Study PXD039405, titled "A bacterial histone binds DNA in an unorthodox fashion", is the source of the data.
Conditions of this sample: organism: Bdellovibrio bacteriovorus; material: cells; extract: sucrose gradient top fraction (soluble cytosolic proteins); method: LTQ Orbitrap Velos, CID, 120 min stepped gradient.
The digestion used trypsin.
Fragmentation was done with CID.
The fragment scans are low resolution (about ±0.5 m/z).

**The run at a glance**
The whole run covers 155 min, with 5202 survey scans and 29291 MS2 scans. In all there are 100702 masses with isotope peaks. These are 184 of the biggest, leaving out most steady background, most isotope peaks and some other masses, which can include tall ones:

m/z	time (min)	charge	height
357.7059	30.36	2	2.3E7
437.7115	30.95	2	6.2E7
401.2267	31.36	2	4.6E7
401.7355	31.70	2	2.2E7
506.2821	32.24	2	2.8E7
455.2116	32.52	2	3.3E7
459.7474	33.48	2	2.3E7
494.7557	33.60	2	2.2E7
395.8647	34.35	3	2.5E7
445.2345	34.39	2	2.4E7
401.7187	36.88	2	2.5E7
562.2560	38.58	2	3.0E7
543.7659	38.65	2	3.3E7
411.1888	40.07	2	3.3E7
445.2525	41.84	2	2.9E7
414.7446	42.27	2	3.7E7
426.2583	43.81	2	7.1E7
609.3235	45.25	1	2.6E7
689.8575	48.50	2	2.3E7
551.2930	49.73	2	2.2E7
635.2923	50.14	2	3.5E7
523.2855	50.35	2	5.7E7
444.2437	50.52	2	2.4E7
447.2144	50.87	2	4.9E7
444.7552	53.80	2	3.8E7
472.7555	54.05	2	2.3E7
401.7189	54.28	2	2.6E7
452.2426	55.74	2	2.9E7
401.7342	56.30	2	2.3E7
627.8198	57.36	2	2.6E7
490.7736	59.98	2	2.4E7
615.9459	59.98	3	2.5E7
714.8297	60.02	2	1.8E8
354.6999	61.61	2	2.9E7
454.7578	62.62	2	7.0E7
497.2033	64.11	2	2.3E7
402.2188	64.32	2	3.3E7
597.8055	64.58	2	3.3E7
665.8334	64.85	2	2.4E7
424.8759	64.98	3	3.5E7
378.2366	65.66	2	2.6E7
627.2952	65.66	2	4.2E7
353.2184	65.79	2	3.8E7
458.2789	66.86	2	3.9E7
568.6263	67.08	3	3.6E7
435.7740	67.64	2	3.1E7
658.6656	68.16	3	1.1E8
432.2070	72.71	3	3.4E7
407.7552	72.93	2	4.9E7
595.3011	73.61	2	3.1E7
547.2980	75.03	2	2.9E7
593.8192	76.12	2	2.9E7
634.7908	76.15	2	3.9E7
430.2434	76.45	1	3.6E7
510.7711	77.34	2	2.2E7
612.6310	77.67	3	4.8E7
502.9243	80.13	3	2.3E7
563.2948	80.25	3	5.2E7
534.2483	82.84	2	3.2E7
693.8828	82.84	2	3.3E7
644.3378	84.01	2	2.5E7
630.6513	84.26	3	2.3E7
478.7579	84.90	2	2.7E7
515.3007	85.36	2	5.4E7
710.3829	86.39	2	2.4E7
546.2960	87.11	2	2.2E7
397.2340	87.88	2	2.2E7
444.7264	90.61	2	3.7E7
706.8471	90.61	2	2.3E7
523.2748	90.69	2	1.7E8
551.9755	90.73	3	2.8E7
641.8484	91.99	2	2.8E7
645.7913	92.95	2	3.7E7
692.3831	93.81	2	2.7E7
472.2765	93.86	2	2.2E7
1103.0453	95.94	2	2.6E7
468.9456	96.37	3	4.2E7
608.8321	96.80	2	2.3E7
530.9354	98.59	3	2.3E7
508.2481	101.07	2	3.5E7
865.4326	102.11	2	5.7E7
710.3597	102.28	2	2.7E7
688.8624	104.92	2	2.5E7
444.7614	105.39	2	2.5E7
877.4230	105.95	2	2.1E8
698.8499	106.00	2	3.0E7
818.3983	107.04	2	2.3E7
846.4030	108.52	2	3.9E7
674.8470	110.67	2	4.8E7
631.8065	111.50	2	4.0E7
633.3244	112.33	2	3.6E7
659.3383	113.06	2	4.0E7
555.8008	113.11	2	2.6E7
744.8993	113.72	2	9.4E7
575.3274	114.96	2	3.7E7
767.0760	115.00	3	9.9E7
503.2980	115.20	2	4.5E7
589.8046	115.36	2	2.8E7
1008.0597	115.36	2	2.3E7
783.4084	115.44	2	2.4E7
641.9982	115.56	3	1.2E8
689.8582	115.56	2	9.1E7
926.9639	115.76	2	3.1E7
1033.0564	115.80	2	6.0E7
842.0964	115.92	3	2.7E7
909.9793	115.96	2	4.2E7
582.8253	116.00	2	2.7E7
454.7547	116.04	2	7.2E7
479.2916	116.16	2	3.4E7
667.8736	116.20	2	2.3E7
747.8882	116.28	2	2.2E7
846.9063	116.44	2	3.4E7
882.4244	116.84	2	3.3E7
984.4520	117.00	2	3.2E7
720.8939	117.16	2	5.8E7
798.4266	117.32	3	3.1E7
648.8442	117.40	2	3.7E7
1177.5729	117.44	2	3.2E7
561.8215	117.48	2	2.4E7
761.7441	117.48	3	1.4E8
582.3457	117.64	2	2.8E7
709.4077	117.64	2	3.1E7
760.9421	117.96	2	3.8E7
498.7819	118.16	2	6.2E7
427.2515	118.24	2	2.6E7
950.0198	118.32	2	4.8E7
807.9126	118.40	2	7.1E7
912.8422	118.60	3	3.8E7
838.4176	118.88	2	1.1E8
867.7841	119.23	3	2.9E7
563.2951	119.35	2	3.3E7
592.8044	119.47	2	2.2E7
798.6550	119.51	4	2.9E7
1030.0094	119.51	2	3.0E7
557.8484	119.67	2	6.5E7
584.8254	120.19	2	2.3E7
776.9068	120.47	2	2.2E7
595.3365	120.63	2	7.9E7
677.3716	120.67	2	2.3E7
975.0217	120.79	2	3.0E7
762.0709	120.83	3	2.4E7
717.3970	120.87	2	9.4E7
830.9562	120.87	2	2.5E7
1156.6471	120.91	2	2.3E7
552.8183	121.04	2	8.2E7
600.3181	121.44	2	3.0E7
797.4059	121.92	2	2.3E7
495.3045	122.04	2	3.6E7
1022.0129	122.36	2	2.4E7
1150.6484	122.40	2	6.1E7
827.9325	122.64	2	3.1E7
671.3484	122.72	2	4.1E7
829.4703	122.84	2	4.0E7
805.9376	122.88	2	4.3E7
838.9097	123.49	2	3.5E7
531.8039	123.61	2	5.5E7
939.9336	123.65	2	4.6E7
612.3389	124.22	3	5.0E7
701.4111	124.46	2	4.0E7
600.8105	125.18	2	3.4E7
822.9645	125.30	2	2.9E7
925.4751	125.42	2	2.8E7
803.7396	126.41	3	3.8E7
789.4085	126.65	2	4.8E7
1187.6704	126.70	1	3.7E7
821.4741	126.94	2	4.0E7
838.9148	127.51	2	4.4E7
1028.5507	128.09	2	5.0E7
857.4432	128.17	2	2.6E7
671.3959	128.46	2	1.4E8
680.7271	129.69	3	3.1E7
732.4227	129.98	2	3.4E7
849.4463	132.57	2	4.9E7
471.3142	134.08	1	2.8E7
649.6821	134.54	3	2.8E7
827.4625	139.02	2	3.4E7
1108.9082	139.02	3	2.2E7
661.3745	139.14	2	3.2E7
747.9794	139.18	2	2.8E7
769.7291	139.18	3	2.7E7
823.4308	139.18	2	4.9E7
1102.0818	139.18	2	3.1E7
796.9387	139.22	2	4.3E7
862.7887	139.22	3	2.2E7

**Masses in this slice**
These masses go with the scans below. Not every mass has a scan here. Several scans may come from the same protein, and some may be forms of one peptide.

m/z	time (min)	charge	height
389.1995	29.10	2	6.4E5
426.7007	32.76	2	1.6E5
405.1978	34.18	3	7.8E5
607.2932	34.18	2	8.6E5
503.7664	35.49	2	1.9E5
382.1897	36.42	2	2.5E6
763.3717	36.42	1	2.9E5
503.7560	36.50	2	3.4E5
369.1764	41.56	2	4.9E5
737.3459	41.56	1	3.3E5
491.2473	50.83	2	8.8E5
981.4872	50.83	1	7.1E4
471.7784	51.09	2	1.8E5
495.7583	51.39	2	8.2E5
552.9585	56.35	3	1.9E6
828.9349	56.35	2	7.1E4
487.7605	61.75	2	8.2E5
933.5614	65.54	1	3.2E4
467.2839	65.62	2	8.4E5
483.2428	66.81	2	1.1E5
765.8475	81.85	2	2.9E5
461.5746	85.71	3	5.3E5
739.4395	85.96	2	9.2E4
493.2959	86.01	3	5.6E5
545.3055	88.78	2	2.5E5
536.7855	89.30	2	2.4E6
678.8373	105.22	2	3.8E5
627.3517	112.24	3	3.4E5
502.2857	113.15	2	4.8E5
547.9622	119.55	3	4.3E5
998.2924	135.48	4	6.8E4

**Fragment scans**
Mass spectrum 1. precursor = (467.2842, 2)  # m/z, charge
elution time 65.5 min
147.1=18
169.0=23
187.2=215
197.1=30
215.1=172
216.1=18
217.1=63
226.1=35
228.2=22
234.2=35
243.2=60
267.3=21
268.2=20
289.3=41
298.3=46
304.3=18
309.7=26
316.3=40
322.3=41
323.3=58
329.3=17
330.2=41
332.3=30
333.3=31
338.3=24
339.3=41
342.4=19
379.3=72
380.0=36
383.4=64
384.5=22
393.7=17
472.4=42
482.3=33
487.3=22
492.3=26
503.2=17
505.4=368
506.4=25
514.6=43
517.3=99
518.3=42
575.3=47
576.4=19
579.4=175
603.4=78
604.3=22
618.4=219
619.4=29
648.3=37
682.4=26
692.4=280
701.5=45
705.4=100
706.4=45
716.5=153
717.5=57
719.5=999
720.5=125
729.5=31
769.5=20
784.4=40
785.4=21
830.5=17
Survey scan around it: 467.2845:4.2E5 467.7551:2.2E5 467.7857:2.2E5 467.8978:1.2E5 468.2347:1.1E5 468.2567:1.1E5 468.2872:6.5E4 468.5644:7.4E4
Labelled peaks: 147.1 (y1 +K), 234.2 (y2 +S), 333.3 (y3 +V), 505.4 (y5 +AT), 618.4 (y6 +I), 719.5 (y7 +T), 215.1 (b2 +TL), 217.1 (y2-NH3), 487.3 (y5-H2O), 701.5 (y7-H2O), 197.1 (b2-H2O), 298.3 (b3-H2O), 482.3 (b5-H2O), 682.4 (b7-H2O), 769.5 (b8-H2O), 187.2 (a2), 506.4 (y5 isotope), 619.4 (y6 isotope), 720.5 (y7 isotope)
Peptide candidates:
1) TLTIATVSK [0.99]
Protein: Putative Mg chelatase (Bd2797, Q6MJI0)

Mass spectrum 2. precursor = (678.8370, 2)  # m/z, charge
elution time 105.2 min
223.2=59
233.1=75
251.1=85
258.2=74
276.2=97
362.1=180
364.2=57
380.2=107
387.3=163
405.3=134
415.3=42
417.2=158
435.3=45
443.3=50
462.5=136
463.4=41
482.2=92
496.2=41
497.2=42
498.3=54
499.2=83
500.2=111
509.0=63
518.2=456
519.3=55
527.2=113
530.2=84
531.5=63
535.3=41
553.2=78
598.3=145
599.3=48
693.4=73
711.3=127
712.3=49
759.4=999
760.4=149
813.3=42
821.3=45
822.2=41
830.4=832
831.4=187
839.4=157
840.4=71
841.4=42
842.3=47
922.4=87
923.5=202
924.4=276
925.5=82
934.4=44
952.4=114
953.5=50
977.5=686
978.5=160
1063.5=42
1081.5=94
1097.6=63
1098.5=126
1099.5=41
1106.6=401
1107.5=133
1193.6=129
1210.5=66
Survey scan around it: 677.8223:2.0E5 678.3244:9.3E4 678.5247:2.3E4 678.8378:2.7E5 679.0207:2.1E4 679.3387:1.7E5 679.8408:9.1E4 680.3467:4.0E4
Labelled peaks: 276.2 (y2 +EK), 405.3 (y3 +E), 518.2 (y4 +L), 759.4 (y6 +LQ), 830.4 (y7 +A), 977.5 (y8 +F), 1106.6 (y9 +E), 1193.6 (y10 +S), 251.1 (b2 +YS), 380.2 (b3 +E), 527.2 (b4 +F), 598.3 (b5 +A), 711.3 (b6 +L), 839.4 (b7 +Q), 952.4 (b8 +L), 1081.5 (b9 +E), 1210.5 (b10 +E), 258.2 (y2-H2O), 387.3 (y3-H2O), 500.2 (y4-H2O), 813.3 (y7-NH3), 233.1 (b2-H2O), 362.1 (b3-H2O), 693.4 (b6-H2O), 821.3 (b7-H2O), 934.4 (b8-H2O), 1063.5 (b9-H2O), 223.2 (a2), 499.2 (a4), 924.4 (a8), 519.3 (y4 isotope), 599.3 (b5 isotope), 712.3 (b6 isotope), 760.4 (y6 isotope), 831.4 (y7 isotope), 840.4 (b7 isotope), 953.5 (b8 isotope), 978.5 (y8 isotope), 1107.5 (y9 isotope)
Peptide candidates:
1) YSEFALQLEEK [0.99]
Protein: Small ribosomal subunit protein uS4B (rpsD2, Q6MIP0)

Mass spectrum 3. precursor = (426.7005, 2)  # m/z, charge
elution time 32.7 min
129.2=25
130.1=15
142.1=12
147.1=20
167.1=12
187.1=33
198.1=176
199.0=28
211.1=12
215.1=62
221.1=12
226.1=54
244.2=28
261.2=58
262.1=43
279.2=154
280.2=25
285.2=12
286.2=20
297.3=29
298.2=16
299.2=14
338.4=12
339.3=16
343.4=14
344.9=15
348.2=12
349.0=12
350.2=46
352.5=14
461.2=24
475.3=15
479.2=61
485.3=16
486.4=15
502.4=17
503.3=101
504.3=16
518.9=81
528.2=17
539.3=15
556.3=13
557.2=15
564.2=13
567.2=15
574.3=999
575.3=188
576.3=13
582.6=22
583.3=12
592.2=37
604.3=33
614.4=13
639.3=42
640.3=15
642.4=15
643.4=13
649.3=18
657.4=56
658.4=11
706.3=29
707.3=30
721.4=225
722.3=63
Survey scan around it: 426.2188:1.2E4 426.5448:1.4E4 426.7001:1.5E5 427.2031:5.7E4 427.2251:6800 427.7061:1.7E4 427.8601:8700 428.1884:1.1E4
Labelled peaks: 261.2 (y2 +NK), 503.3 (y4 +EI), 574.3 (y5 +A), 721.4 (y6 +M(ox)), 279.2 (b2 +MM(ox)), 350.2 (b3 +A), 479.2 (b4 +E), 592.2 (b5 +I), 706.3 (b6 +N), 129.2 (y1-H2O), 244.2 (y2-NH3), 461.2 (b4-H2O), 504.3 (y4 isotope), 575.3 (y5 isotope), 722.3 (y6 isotope)
Peptide candidates:
1) MM(ox)AEINK [0.98]
Protein: Putative Mg chelatase (Bd2797, Q6MJI0)

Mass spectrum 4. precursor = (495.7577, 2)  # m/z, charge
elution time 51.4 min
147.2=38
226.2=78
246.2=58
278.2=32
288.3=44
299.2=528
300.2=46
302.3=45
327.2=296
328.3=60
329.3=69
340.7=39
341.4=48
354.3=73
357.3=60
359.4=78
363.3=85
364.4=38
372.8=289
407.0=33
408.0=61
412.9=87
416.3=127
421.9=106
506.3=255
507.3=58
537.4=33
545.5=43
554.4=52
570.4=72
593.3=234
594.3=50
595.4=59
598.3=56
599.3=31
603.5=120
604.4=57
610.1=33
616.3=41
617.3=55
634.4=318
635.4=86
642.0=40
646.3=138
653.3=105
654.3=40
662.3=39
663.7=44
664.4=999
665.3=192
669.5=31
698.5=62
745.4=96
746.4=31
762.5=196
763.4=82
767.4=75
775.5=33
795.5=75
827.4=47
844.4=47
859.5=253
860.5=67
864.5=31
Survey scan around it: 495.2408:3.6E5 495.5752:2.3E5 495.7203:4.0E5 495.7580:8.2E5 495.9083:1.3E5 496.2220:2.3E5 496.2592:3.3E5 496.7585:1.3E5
Labelled peaks: 147.2 (y1 +K), 246.2 (y2 +V), 506.3 (y4 +IM(ox)), 634.4 (y5 +Q), 762.5 (y6 +Q), 859.5 (y7 +P), 357.3 (b3 +MPQ), 598.3 (b5 +QI), 745.4 (b6 +M(ox)), 844.4 (b7 +V), 616.3 (y5-H2O), 617.3 (y5-NH3), 827.4 (b7-NH3), 570.4 (a5), 507.3 (y4 isotope), 635.4 (y5 isotope), 746.4 (b6 isotope), 763.4 (y6 isotope), 860.5 (y7 isotope)
Peptide candidates:
1) MPQQIM(ox)VK [0.99]
Protein: Transcriptional regulator (LysR family) (lysR, Q6MNZ2)

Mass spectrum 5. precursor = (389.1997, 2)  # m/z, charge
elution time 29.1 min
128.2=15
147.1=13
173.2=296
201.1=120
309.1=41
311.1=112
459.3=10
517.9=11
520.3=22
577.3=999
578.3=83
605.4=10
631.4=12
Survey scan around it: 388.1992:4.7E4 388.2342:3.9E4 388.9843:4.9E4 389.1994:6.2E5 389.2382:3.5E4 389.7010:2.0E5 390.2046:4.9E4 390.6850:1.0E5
Labelled peaks: 147.1 (y1 +K), 520.3 (y4 +NQM), 577.3 (y5 +G), 201.1 (b2 +SI), 631.4 (b6), 173.2 (a2), 578.3 (y5 isotope)
Peptide candidates:
1) SIGNQMK [0.95]
Protein: Transcriptional regulator (LysR family) (lysR, Q6MNZ2)

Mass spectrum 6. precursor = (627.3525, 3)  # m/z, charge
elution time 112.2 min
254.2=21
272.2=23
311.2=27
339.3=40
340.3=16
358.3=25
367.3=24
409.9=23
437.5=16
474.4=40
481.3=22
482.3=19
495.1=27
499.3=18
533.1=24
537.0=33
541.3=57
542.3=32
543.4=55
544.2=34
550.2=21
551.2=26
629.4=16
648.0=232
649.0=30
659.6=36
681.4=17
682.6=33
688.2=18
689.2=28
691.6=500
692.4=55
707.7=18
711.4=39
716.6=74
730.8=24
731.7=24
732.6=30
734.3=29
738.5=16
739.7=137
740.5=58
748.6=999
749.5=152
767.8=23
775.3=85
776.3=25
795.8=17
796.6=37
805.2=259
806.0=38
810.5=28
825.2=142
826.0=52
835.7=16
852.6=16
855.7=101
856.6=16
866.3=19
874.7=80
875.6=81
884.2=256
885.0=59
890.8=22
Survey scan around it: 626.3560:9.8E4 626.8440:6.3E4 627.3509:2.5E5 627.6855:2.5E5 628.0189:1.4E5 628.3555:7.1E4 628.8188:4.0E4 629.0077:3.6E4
Labelled peaks: 541.3 (y5), 775.3 (y7 +M(ox)S), 874.7 (y8 +V), 648.0 (y12^2+), 691.6 (y13^2+ +S), 748.6 (y14^2+ +N), 805.2 (y15^2+ +L), 855.7 (y16^2+ +T), 884.2 (y17^2+ +G), 272.2 (b3 +IGT), 825.2 (b16^2+), 481.3 (b5-H2O), 776.3 (y7 isotope)
Peptide candidates:
1) IGTLNSLGLHVM(ox)SPIVGR [0.99]
Protein: Transcriptional regulator (LysR family) (lysR, Q6MNZ2)

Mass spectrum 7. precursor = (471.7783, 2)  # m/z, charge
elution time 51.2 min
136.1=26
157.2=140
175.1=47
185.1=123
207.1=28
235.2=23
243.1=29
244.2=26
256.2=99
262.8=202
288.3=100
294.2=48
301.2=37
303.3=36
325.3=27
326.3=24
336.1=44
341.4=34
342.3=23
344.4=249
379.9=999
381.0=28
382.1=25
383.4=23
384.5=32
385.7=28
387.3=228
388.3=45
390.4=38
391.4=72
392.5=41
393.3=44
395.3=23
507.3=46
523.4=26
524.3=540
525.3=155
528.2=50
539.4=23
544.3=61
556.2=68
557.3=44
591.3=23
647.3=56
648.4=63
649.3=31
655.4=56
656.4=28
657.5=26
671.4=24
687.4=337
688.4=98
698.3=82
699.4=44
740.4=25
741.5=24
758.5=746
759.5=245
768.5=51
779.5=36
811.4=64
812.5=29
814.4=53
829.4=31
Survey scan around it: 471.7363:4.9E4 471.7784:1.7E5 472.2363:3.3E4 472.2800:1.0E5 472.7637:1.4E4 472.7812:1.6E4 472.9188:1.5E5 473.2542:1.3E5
Labelled peaks: 175.1 (y1 +R), 288.3 (y2 +L), 387.3 (y3 +V), 524.3 (y4 +H), 262.8 (y4^2+), 687.4 (y5 +Y), 344.4 (y5^2+), 758.5 (y6 +A), 379.9 (y6^2+), 185.1 (b2 +AI), 256.2 (b3 +A), 655.4 (b6 +YHV), 768.5 (b7 +L), 507.3 (y4-NH3), 157.2 (a2 or y1-H2O), 136.1 (imm(Y)), 388.3 (y3 isotope), 525.3 (y4 isotope), 656.4 (b6 isotope), 688.4 (y5 isotope), 759.5 (y6 isotope)
Peptide candidates:
1) AIAYHVLR [0.99]
Protein: Putative Mg chelatase (Bd2797, Q6MJI0)

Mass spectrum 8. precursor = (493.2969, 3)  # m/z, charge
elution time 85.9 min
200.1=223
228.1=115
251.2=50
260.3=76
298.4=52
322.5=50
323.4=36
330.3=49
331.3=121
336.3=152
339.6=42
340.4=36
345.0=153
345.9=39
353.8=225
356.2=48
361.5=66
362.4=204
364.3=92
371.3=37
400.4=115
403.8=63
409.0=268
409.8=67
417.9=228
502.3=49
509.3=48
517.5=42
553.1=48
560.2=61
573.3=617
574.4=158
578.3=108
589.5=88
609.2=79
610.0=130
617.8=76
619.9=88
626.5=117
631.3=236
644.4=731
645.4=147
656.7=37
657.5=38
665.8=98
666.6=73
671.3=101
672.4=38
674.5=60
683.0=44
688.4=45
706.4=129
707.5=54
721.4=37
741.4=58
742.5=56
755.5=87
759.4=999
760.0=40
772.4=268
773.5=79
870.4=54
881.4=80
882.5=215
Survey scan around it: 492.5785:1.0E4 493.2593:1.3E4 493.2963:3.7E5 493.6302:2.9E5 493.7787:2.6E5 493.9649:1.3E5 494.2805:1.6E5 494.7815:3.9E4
Labelled peaks: 260.3 (y2 +IK), 331.3 (y3 +A), 573.3 (y5 +EI), 644.4 (y6 +A), 772.4 (y7 +Q), 626.5 (y11^2+), 683.0 (y12^2+ +I), 364.3 (b3 +IIH), 578.3 (b5 +LT), 706.4 (b6 +Q), 353.8 (b6^2+), 610.0 (b11^2+), 882.5 (y8-H2O), 688.4 (b6-H2O), 336.3 (a3), 417.9 (b7^2+ or y11^3+), 645.4 (y6 isotope), 707.5 (b6 isotope), 773.5 (y7 isotope)
Peptide candidates:
1) IIHLTQQAEIAIK [0.99]
Protein: Transcriptional regulator (LysR family) (lysR, Q6MNZ2)

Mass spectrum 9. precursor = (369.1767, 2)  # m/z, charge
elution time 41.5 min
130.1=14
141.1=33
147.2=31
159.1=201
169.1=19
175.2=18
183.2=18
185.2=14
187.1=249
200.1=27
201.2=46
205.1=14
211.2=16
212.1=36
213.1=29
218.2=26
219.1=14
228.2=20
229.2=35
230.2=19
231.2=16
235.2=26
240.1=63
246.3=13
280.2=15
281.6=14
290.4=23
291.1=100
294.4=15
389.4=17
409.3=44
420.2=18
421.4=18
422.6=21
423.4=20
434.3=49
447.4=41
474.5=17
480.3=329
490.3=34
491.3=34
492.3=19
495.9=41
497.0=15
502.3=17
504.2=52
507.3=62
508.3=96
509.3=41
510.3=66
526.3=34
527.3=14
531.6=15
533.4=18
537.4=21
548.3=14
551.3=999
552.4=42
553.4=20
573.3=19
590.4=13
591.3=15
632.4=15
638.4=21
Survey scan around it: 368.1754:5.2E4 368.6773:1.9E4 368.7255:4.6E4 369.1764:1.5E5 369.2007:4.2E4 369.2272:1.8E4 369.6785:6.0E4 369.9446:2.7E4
Labelled peaks: 147.2 (y1 +K), 218.2 (y2 +A), 480.3 (y4 +DF), 551.3 (y5 +A), 187.1 (b2 +DA), 200.1 (y2-H2O), 201.2 (y2-NH3), 240.1 (b3-H2O), 159.1 (a2), 552.4 (y5 isotope)
Peptide candidates:
1) DAADFAK [0.90]
Protein: Probable cytosol aminopeptidase (pepA, Q6MH10)

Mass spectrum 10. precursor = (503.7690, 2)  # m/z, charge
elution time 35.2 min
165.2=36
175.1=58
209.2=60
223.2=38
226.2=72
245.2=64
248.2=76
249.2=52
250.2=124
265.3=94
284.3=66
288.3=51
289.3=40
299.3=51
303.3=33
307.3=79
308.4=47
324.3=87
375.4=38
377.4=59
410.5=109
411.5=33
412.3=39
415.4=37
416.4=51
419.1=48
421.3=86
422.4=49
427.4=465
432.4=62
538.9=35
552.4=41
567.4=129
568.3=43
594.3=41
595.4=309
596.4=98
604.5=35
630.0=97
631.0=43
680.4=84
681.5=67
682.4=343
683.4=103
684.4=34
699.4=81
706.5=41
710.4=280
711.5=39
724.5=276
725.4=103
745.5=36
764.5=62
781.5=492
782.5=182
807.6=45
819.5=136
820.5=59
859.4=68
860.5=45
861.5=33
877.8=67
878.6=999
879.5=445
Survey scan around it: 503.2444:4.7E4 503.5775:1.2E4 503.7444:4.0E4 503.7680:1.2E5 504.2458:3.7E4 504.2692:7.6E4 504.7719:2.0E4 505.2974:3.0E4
Labelled peaks: 175.1 (y1 +R), 375.4 (y3 +LS), 432.4 (y4 +G), 595.4 (y5 +Y), 724.5 (y6 +E), 781.5 (y7 +G), 878.6 (y8 +P), 226.2 (b2 +KP), 412.3 (b4 +GE), 745.5 (b7 +YGL), 245.2 (y2-NH3), 415.4 (y4-NH3), 706.5 (y6-H2O), 209.2 (b2-NH3), 265.3 (b3-H2O), 596.4 (y5 isotope), 725.4 (y6 isotope), 782.5 (y7 isotope), 879.5 (y8 isotope)
Peptide candidates:
1) KPGEYGLSR [0.99]
Protein: Putative Mg chelatase (Bd2797, Q6MJI0)

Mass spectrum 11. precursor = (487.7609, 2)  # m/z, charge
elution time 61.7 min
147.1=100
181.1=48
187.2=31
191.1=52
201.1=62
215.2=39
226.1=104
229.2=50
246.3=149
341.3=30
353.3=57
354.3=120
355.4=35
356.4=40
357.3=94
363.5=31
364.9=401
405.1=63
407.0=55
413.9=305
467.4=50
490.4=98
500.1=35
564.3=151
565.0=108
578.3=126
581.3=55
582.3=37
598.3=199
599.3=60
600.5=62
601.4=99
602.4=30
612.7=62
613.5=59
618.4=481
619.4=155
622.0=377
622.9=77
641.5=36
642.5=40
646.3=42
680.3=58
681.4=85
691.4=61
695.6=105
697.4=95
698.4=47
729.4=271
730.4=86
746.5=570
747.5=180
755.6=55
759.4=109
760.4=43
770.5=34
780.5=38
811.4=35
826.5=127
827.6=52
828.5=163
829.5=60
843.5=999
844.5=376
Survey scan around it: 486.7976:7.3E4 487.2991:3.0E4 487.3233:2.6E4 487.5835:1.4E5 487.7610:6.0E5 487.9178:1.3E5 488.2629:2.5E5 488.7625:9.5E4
Compared with scan 4, this peptide measures about 15.99 Da lighter. Recurring here: that scan's b3, b5, y1 and y2. Moved by the same mass: scan 4's b7 to 828.5, y4 to 490.4, y5 to 618.4, y6 to 746.5, y7 to 843.5.
Labelled peaks: 147.1 (y1 +K), 246.3 (y2 +V), 490.4 (y4 +IM), 618.4 (y5 +Q), 746.5 (y6 +Q), 843.5 (y7 +P), 357.3 (b3 +MPQ), 598.3 (b5 +QI), 828.5 (b7 +MV), 601.4 (y5-NH3), 826.5 (y7-NH3), 581.3 (b5-NH3), 811.4 (b7-NH3), 201.1 (a2), 729.4 (b6 or y6-NH3), 599.3 (b5 isotope), 602.4 (y5-NH3 isotope), 619.4 (y5 isotope), 747.5 (y6 isotope), 827.6 (y7-NH3 isotope), 829.5 (b7 isotope), 844.5 (y7 isotope)
Peptide candidates:
1) MPQQIMVK [0.99]
Protein: Transcriptional regulator (LysR family) (lysR, Q6MNZ2)

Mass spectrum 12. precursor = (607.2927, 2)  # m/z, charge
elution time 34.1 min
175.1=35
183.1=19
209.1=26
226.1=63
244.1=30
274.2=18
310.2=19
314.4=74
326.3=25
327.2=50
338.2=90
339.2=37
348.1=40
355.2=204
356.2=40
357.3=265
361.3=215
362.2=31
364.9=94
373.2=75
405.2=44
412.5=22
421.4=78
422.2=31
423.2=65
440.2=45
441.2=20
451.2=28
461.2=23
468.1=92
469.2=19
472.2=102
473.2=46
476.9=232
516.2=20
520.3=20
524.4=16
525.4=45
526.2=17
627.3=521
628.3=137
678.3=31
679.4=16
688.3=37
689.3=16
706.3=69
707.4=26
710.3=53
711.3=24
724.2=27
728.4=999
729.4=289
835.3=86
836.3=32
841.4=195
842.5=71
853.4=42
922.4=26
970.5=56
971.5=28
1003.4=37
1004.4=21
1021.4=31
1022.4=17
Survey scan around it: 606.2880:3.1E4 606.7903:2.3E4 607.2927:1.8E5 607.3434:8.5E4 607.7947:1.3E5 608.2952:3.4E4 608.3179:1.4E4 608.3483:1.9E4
Labelled peaks: 175.1 (y1 +R), 274.2 (y2 +V), 361.3 (y3 +S), 627.3 (y5 +HE), 728.4 (y6 +T), 364.9 (y6^2+), 841.4 (y7 +I), 970.5 (y8 +E), 244.1 (b2 +EN), 373.2 (b3 +E), 724.2 (b6 +ITH), 853.4 (b7 +E), 472.2 (y4-H2O), 710.3 (y6-H2O), 476.9 (y8-H2O^2+), 226.1 (b2-H2O), 355.2 (b3-H2O), 706.3 (b6-H2O), 835.3 (b7-H2O), 922.4 (b8-H2O), 1021.4 (b9-H2O), 362.2 (y3 isotope), 628.3 (y5 isotope), 729.4 (y6 isotope), 842.5 (y7 isotope), 971.5 (y8 isotope)
Peptide candidates:
1) ENEITHESVR [0.99]
Protein: Probable cytosol aminopeptidase (pepA, Q6MH10)

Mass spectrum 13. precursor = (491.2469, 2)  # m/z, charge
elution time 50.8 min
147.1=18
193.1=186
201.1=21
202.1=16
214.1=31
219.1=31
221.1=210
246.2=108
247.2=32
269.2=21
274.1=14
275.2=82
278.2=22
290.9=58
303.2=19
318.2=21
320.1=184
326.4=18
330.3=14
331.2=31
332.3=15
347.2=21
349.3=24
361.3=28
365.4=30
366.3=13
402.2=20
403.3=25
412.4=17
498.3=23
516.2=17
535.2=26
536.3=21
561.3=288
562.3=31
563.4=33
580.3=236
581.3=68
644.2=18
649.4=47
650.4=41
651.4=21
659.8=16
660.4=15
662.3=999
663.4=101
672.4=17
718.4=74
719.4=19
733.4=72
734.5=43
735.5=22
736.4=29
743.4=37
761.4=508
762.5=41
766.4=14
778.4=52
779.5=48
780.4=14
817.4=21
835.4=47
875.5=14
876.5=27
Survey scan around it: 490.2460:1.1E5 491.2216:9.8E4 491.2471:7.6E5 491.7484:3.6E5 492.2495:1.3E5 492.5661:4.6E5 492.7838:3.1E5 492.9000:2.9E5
Labelled peaks: 147.1 (y1 +K), 246.2 (y2 +V), 361.3 (y3 +D), 561.3 (y5 +AE), 662.3 (y6 +T), 761.4 (y7 +V), 221.1 (b2 +GY), 320.1 (b3 +V), 736.4 (b7), 835.4 (b8 +V), 743.4 (y7-H2O), 403.3 (b4-H2O), 718.4 (b7-H2O), 817.4 (b8-H2O), 193.1 (a2), 562.3 (y5 isotope), 663.4 (y6 isotope), 719.4 (b7-H2O isotope), 762.5 (y7 isotope)
Peptide candidates:
1) GYVTAEDVK [0.99]
Protein: Putative Mg chelatase (Bd2797, Q6MJI0)

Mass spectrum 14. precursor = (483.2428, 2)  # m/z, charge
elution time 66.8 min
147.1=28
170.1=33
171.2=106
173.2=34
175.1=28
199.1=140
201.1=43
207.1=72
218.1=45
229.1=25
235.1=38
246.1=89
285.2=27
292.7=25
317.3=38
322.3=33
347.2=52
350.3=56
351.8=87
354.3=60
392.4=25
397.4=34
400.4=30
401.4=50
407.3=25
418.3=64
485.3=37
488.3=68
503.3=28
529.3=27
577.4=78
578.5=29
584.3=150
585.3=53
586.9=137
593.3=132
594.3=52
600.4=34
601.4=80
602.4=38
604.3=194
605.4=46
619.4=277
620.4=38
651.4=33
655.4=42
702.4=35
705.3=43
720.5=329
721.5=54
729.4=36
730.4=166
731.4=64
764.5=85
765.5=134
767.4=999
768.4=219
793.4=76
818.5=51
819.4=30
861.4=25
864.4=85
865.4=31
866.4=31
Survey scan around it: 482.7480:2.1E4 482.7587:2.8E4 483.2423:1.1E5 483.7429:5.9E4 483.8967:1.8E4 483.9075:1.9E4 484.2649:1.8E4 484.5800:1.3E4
Labelled peaks: nothing assigned
Peptide candidates: none found

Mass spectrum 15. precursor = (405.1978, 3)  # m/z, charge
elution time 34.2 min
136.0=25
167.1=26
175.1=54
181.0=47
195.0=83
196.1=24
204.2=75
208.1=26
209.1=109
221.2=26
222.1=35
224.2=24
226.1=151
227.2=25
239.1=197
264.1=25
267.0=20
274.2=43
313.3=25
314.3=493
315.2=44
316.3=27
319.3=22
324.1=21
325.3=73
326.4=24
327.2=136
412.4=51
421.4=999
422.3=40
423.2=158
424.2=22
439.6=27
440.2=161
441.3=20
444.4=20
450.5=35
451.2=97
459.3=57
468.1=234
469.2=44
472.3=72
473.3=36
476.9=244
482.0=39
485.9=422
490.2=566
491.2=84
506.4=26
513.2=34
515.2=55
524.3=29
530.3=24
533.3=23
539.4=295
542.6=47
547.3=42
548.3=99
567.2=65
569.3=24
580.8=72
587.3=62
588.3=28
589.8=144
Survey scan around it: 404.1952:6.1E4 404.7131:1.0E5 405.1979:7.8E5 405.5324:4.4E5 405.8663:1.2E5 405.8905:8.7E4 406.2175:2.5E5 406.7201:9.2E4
Labelled peaks: 175.1 (y1 +R), 274.2 (y2 +V), 490.2 (y4 +ES), 314.3 (y5^2+ +H), 421.4 (y7^2+ +IT), 485.9 (y8^2+ +E), 587.3 (b5), 476.9 (y8-H2O^2+), 226.1 (b2-H2O), 468.1 (b4-H2O), 491.2 (y4 isotope), 588.3 (b5 isotope)
Peptide candidates:
1) ENEITHESVR [0.99]
Protein: Probable cytosol aminopeptidase (pepA, Q6MH10)

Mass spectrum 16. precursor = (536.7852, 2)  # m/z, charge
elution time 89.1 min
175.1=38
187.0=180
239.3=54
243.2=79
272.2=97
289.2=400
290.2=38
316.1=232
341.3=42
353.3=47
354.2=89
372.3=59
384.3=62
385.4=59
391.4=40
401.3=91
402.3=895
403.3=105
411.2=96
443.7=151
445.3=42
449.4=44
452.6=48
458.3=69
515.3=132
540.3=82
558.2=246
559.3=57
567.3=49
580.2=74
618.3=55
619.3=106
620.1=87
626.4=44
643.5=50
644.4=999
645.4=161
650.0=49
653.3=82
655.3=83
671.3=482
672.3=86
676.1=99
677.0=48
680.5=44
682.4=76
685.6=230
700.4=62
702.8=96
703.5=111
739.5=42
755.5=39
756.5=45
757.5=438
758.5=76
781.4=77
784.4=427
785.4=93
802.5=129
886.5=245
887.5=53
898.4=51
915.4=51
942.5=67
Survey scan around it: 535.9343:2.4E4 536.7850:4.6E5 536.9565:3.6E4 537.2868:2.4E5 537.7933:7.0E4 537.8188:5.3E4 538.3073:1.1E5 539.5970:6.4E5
Labelled peaks: 175.1 (y1 +R), 289.2 (y2 +N), 402.3 (y3 +L), 515.3 (y4 +I), 644.4 (y5 +E), 757.5 (y6 +L), 886.5 (y7 +E), 443.7 (y7^2+), 187.0 (b2 +GE), 316.1 (b3 +E), 558.2 (b5 +LE), 671.3 (b6 +I), 784.4 (b7 +L), 898.4 (b8 +N), 272.2 (y2-NH3), 384.3 (y3-H2O), 626.4 (y5-H2O), 739.5 (y6-H2O), 411.2 (b4-H2O), 540.3 (b5-H2O), 653.3 (b6-H2O), 403.3 (y3 isotope), 559.3 (b5 isotope), 645.4 (y5 isotope), 672.3 (b6 isotope), 758.5 (y6 isotope), 785.4 (b7 isotope), 887.5 (y7 isotope)
Peptide candidates:
1) GEELEILNR [0.99]
Protein: Putative Mg chelatase (Bd2797, Q6MJI0)

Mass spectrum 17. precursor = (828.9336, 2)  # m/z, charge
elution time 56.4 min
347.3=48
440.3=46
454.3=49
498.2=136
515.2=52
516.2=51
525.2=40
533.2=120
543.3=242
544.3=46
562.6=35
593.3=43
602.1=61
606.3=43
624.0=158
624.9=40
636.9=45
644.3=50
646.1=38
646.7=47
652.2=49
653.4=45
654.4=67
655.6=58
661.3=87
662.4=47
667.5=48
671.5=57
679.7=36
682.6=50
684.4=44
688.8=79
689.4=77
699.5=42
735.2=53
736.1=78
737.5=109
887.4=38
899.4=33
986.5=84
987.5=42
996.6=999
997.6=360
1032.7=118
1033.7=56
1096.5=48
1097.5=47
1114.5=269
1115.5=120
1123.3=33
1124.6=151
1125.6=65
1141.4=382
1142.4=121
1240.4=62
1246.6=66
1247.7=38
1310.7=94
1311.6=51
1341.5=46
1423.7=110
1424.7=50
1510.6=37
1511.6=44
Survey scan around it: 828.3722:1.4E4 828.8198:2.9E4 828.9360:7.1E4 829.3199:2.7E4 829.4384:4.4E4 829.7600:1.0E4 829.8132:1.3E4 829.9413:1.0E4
Labelled peaks: 347.3 (y3 +ISK), 543.3 (y5 +PV), 671.5 (y6 +Q), 899.4 (y8 +EV), 996.6 (y9 +P), 1124.6 (y10 +K), 684.4 (y12^2+ +NE), 533.2 (b5), 661.3 (b6 +K), 887.4 (b8 +PE), 986.5 (b9 +V), 1114.5 (b10 +Q), 1310.7 (b12 +PV), 1423.7 (b13 +I), 1510.6 (b14 +S), 654.4 (y6-NH3), 515.2 (b5-H2O), 644.3 (b6-NH3), 1096.5 (b10-H2O), 544.3 (y5 isotope), 662.4 (b6 isotope), 987.5 (b9 isotope), 997.6 (y9 isotope), 1115.5 (b10 isotope), 1125.6 (y10 isotope), 1311.6 (b12 isotope), 1424.7 (b13 isotope)
Peptide candidates:
1) MGTNEKPEVQPVISK [0.99]
Protein: Putative Mg chelatase (Bd2797, Q6MJI0)

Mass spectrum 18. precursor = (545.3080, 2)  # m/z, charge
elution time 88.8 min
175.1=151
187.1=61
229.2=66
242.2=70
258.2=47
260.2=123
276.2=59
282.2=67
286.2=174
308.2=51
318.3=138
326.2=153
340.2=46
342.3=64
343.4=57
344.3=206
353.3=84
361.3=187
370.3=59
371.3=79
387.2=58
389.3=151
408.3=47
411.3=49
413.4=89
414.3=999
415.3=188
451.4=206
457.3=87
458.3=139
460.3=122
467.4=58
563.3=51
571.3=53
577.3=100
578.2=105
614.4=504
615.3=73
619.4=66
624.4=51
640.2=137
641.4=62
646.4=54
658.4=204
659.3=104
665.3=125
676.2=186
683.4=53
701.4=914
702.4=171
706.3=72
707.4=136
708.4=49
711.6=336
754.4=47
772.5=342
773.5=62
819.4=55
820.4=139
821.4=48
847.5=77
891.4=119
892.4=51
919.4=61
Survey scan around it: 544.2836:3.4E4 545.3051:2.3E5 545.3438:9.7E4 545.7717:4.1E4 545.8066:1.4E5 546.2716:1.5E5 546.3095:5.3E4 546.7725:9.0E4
Labelled peaks: 175.1 (y1 +R), 414.3 (y4 +PAA), 614.4 (y6 +SI), 701.4 (y7 +S), 772.5 (y8 +A), 460.3 (y9^2+ +F), 318.3 (b3 +LGF), 389.3 (b4 +A), 563.3 (b6 +SS), 773.5 (b8 +IP), 229.2 (y2-NH3), 683.4 (y7-H2O), 754.4 (y8-H2O), 371.3 (b4-H2O), 458.3 (b5-H2O), 658.4 (b7-H2O), 361.3 (a4), 415.3 (y4 isotope), 615.3 (y6 isotope), 659.3 (b7-H2O isotope), 702.4 (y7 isotope)
Peptide candidates:
1) LGFASSIPAAR [0.99]
Protein: Small ribosomal subunit protein uS4B (rpsD2, Q6MIP0)

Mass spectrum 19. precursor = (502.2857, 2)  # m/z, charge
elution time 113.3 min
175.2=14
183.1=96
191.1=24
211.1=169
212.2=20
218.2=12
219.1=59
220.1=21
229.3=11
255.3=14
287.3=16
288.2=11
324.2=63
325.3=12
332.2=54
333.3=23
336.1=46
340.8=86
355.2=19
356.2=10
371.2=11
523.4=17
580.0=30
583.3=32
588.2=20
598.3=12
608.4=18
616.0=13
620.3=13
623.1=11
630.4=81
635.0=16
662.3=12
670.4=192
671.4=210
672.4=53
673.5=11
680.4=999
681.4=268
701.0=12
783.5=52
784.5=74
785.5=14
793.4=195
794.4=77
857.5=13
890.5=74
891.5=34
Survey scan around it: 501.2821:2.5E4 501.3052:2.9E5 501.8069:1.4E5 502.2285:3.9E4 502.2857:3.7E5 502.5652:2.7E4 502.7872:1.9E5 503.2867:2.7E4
Labelled peaks: 218.2 (y2 +AK), 583.3 (y5 +SFM), 680.4 (y6 +P), 340.8 (y6^2+), 793.4 (y7 +L), 890.5 (y8 +P), 211.1 (b2 +LP), 324.2 (b3 +L), 332.2 (y3-NH3), 183.1 (a2), 681.4 (y6 isotope), 794.4 (y7 isotope), 891.5 (y8 isotope)
Peptide candidates:
1) LPLPSFMAK [0.99]
Protein: Small ribosomal subunit protein uS4B (rpsD2, Q6MIP0)

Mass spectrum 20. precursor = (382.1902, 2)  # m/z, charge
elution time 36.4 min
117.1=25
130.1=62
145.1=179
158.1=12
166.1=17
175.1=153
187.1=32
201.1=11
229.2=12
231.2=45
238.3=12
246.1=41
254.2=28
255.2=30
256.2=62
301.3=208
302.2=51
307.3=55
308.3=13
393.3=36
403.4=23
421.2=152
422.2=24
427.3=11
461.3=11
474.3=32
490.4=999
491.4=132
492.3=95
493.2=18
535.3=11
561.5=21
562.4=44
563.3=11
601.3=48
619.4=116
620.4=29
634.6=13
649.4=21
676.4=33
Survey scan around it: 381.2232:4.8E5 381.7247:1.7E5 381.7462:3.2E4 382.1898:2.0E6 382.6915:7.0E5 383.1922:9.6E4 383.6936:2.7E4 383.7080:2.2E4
Labelled peaks: 175.1 (y1 +R), 490.4 (y4 +FAP), 619.4 (y5 +E), 676.4 (y6 +G), 145.1 (b2 +SG), 421.2 (b4 +EF), 492.3 (b5 +A), 254.2 (y2-H2O), 255.2 (y2-NH3), 601.3 (y5-H2O), 301.3 (y5-H2O^2+), 256.2 (b3-H2O), 474.3 (b5-H2O), 117.1 (a2), 246.1 (a3), 393.3 (a4), 422.2 (b4 isotope), 491.4 (y4 isotope), 493.2 (b5 isotope), 620.4 (y5 isotope)
Peptide candidates:
1) SGEFAPR [0.99]
Protein: Putative Mg chelatase (Bd2797, Q6MJI0)

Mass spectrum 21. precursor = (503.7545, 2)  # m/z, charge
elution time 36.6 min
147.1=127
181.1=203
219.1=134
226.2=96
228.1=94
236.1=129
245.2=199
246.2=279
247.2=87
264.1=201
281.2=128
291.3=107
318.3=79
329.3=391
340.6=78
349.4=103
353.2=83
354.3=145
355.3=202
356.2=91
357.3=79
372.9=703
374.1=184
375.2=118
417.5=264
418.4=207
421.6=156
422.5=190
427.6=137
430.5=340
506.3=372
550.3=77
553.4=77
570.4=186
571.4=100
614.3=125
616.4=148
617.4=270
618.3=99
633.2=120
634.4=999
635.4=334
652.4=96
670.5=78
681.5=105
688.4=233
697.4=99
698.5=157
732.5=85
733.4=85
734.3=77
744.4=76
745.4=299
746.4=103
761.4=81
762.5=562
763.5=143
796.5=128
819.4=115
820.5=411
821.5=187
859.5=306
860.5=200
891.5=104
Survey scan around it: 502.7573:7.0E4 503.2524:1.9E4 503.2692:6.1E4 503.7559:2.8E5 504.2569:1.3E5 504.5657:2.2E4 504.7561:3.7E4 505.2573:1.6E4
Against scan 4, the neutral mass is about 15.99 Da heavier. Recurring here: that scan's y1, y2, y4, y5, y6 and y7. Shifted by that mass: that scan's b5 to 614.3, b6 to 761.4.
Labelled peaks: 147.1 (y1 +K), 246.2 (y2 +V), 506.3 (y4 +IM(ox)), 634.4 (y5 +Q), 762.5 (y6 +Q), 859.5 (y7 +P), 430.5 (y7^2+), 245.2 (b2 +M(ox)P), 614.3 (b5 +QQI), 761.4 (b6 +M(ox)), 617.4 (y5-NH3), 745.4 (y6-NH3), 355.3 (b3-H2O), 733.4 (a6), 618.3 (y5-NH3 isotope), 635.4 (y5 isotope), 746.4 (y6-NH3 isotope), 763.5 (y6 isotope)
Peptide candidates:
1) M(ox)PQQIM(ox)VK [0.99]
Protein: Transcriptional regulator (LysR family) (lysR, Q6MNZ2)

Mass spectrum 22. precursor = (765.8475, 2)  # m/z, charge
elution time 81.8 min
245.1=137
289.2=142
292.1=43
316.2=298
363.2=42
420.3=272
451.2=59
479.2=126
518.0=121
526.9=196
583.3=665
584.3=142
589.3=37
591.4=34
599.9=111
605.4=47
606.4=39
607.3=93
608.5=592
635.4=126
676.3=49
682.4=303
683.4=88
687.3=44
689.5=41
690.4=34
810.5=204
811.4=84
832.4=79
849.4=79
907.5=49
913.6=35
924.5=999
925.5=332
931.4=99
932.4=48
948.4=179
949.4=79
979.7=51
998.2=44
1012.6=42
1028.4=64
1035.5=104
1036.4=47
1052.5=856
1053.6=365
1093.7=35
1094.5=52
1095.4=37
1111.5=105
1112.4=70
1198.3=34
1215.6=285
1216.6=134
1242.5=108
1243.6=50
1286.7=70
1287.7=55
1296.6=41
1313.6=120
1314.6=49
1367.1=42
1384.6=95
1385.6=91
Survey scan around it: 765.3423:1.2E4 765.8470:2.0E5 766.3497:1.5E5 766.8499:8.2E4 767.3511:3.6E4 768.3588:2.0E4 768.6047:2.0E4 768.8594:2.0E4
Labelled peaks: 289.2 (y3 +AAK), 420.3 (y4 +M), 583.3 (y5 +Y), 682.4 (y6 +V), 810.5 (y7 +Q), 924.5 (y8 +N), 1052.5 (y9 +Q), 526.9 (y9^2+), 1215.6 (y10 +Y), 608.5 (y10^2+), 1286.7 (y11 +A), 245.1 (b2 +DE), 316.2 (b3 +A), 479.2 (b4 +Y), 607.3 (b5 +Q), 849.4 (b7 +NQ), 948.4 (b8 +V), 1111.5 (b9 +Y), 1242.5 (b10 +M), 1313.6 (b11 +A), 1384.6 (b12 +A), 907.5 (y8-NH3), 1035.5 (y9-NH3), 589.3 (b5-H2O), 832.4 (b7-NH3), 931.4 (b8-NH3), 1094.5 (b9-NH3), 1296.6 (b11-NH3), 451.2 (a4), 584.3 (y5 isotope), 683.4 (y6 isotope), 811.4 (y7 isotope), 925.5 (y8 isotope), 932.4 (b8-NH3 isotope), 949.4 (b8 isotope), 1036.4 (y9-NH3 isotope), 1053.6 (y9 isotope), 1095.4 (b9-NH3 isotope), 1112.4 (b9 isotope), 1216.6 (y10 isotope), 1243.6 (b10 isotope), 1287.7 (y11 isotope), 1314.6 (b11 isotope), 1385.6 (b12 isotope)
Peptide candidates:
1) DEAYQNQVYMAAK [0.99]
Protein: Small ribosomal subunit protein uS4B (rpsD2, Q6MIP0)

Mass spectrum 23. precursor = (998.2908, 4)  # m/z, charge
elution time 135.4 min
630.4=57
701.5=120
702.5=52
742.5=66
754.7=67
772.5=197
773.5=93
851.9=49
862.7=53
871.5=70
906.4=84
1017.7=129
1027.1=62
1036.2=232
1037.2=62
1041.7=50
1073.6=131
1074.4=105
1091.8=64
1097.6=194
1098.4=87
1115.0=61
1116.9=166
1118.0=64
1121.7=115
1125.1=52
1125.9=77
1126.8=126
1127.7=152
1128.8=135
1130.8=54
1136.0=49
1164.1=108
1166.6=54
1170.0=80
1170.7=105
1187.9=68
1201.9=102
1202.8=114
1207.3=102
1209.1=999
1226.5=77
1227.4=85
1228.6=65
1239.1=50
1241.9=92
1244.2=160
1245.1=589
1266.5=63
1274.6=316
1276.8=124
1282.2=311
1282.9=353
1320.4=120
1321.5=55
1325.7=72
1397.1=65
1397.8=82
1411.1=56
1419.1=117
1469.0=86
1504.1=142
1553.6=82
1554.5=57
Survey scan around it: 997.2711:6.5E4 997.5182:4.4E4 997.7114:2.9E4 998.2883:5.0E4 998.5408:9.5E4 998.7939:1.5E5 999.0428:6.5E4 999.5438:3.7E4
Labelled peaks: nothing assigned
Peptide candidates: unknown

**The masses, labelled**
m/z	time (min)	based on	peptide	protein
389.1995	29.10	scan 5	SIGNQMK	lysR
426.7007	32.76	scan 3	MM(ox)AEINK	Putative Mg chelatase (Q6MJI0)
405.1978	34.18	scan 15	ENEITHESVR	pepA
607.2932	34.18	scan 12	ENEITHESVR	pepA
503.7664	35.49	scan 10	KPGEYGLSR	Putative Mg chelatase (Q6MJI0)
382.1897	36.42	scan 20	SGEFAPR	Putative Mg chelatase (Q6MJI0)
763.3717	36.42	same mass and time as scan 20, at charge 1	SGEFAPR	Putative Mg chelatase (Q6MJI0)
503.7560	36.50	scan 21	M(ox)PQQIM(ox)VK	lysR
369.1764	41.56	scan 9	DAADFAK	pepA
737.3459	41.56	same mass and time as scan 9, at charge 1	DAADFAK	pepA
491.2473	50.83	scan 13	GYVTAEDVK	Putative Mg chelatase (Q6MJI0)
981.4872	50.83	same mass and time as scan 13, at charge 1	GYVTAEDVK	Putative Mg chelatase (Q6MJI0)
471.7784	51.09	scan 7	AIAYHVLR	Putative Mg chelatase (Q6MJI0)
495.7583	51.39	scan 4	MPQQIM(ox)VK	lysR
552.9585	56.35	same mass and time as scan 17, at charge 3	MGTNEKPEVQPVISK	Putative Mg chelatase (Q6MJI0)
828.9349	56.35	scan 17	MGTNEKPEVQPVISK	Putative Mg chelatase (Q6MJI0)
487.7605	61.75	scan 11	MPQQIMVK	lysR
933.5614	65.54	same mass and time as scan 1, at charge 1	TLTIATVSK	Putative Mg chelatase (Q6MJI0)
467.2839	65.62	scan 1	TLTIATVSK	Putative Mg chelatase (Q6MJI0)
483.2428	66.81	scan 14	not assigned	-
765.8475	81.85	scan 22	DEAYQNQVYMAAK	rpsD2
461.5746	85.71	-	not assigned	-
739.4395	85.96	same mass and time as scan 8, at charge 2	IIHLTQQAEIAIK	lysR
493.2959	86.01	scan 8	IIHLTQQAEIAIK	lysR
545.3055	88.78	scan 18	LGFASSIPAAR	rpsD2
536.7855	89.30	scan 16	GEELEILNR	Putative Mg chelatase (Q6MJI0)
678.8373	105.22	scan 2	YSEFALQLEEK	rpsD2
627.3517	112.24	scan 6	IGTLNSLGLHVM(ox)SPIVGR	lysR
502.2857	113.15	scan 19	LPLPSFMAK	rpsD2
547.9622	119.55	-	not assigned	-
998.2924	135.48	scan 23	not assigned	-

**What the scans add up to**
- Scans 1, 3, 7, 10, 13, 16, 17 and 20: 8 peptides of Putative Mg chelatase (Bd2797, Q6MJI0). These scans cover residues 43-49, 82-90, 120-126, 210-233, 265-273 and 304-320 of its 350 residues.
- Scans 2, 18, 19 and 22: 4 peptides of Small ribosomal subunit protein uS4B (rpsD2, Q6MIP0). These scans cover residues 46-56, 104-114, 146-158 and 163-171 of its 208 residues.
- Scans 4, 5, 6, 8, 11 and 21: 4 peptides of Transcriptional regulator (LysR family) (lysR, Q6MNZ2). These scans cover residues 27-46, 51-68 and 137-144 of its 256 residues.
- Scans 9, 12 and 15: 2 peptides of Probable cytosol aminopeptidase (pepA, Q6MH10). These scans cover residues 81-90 and 121-127 of its 500 residues.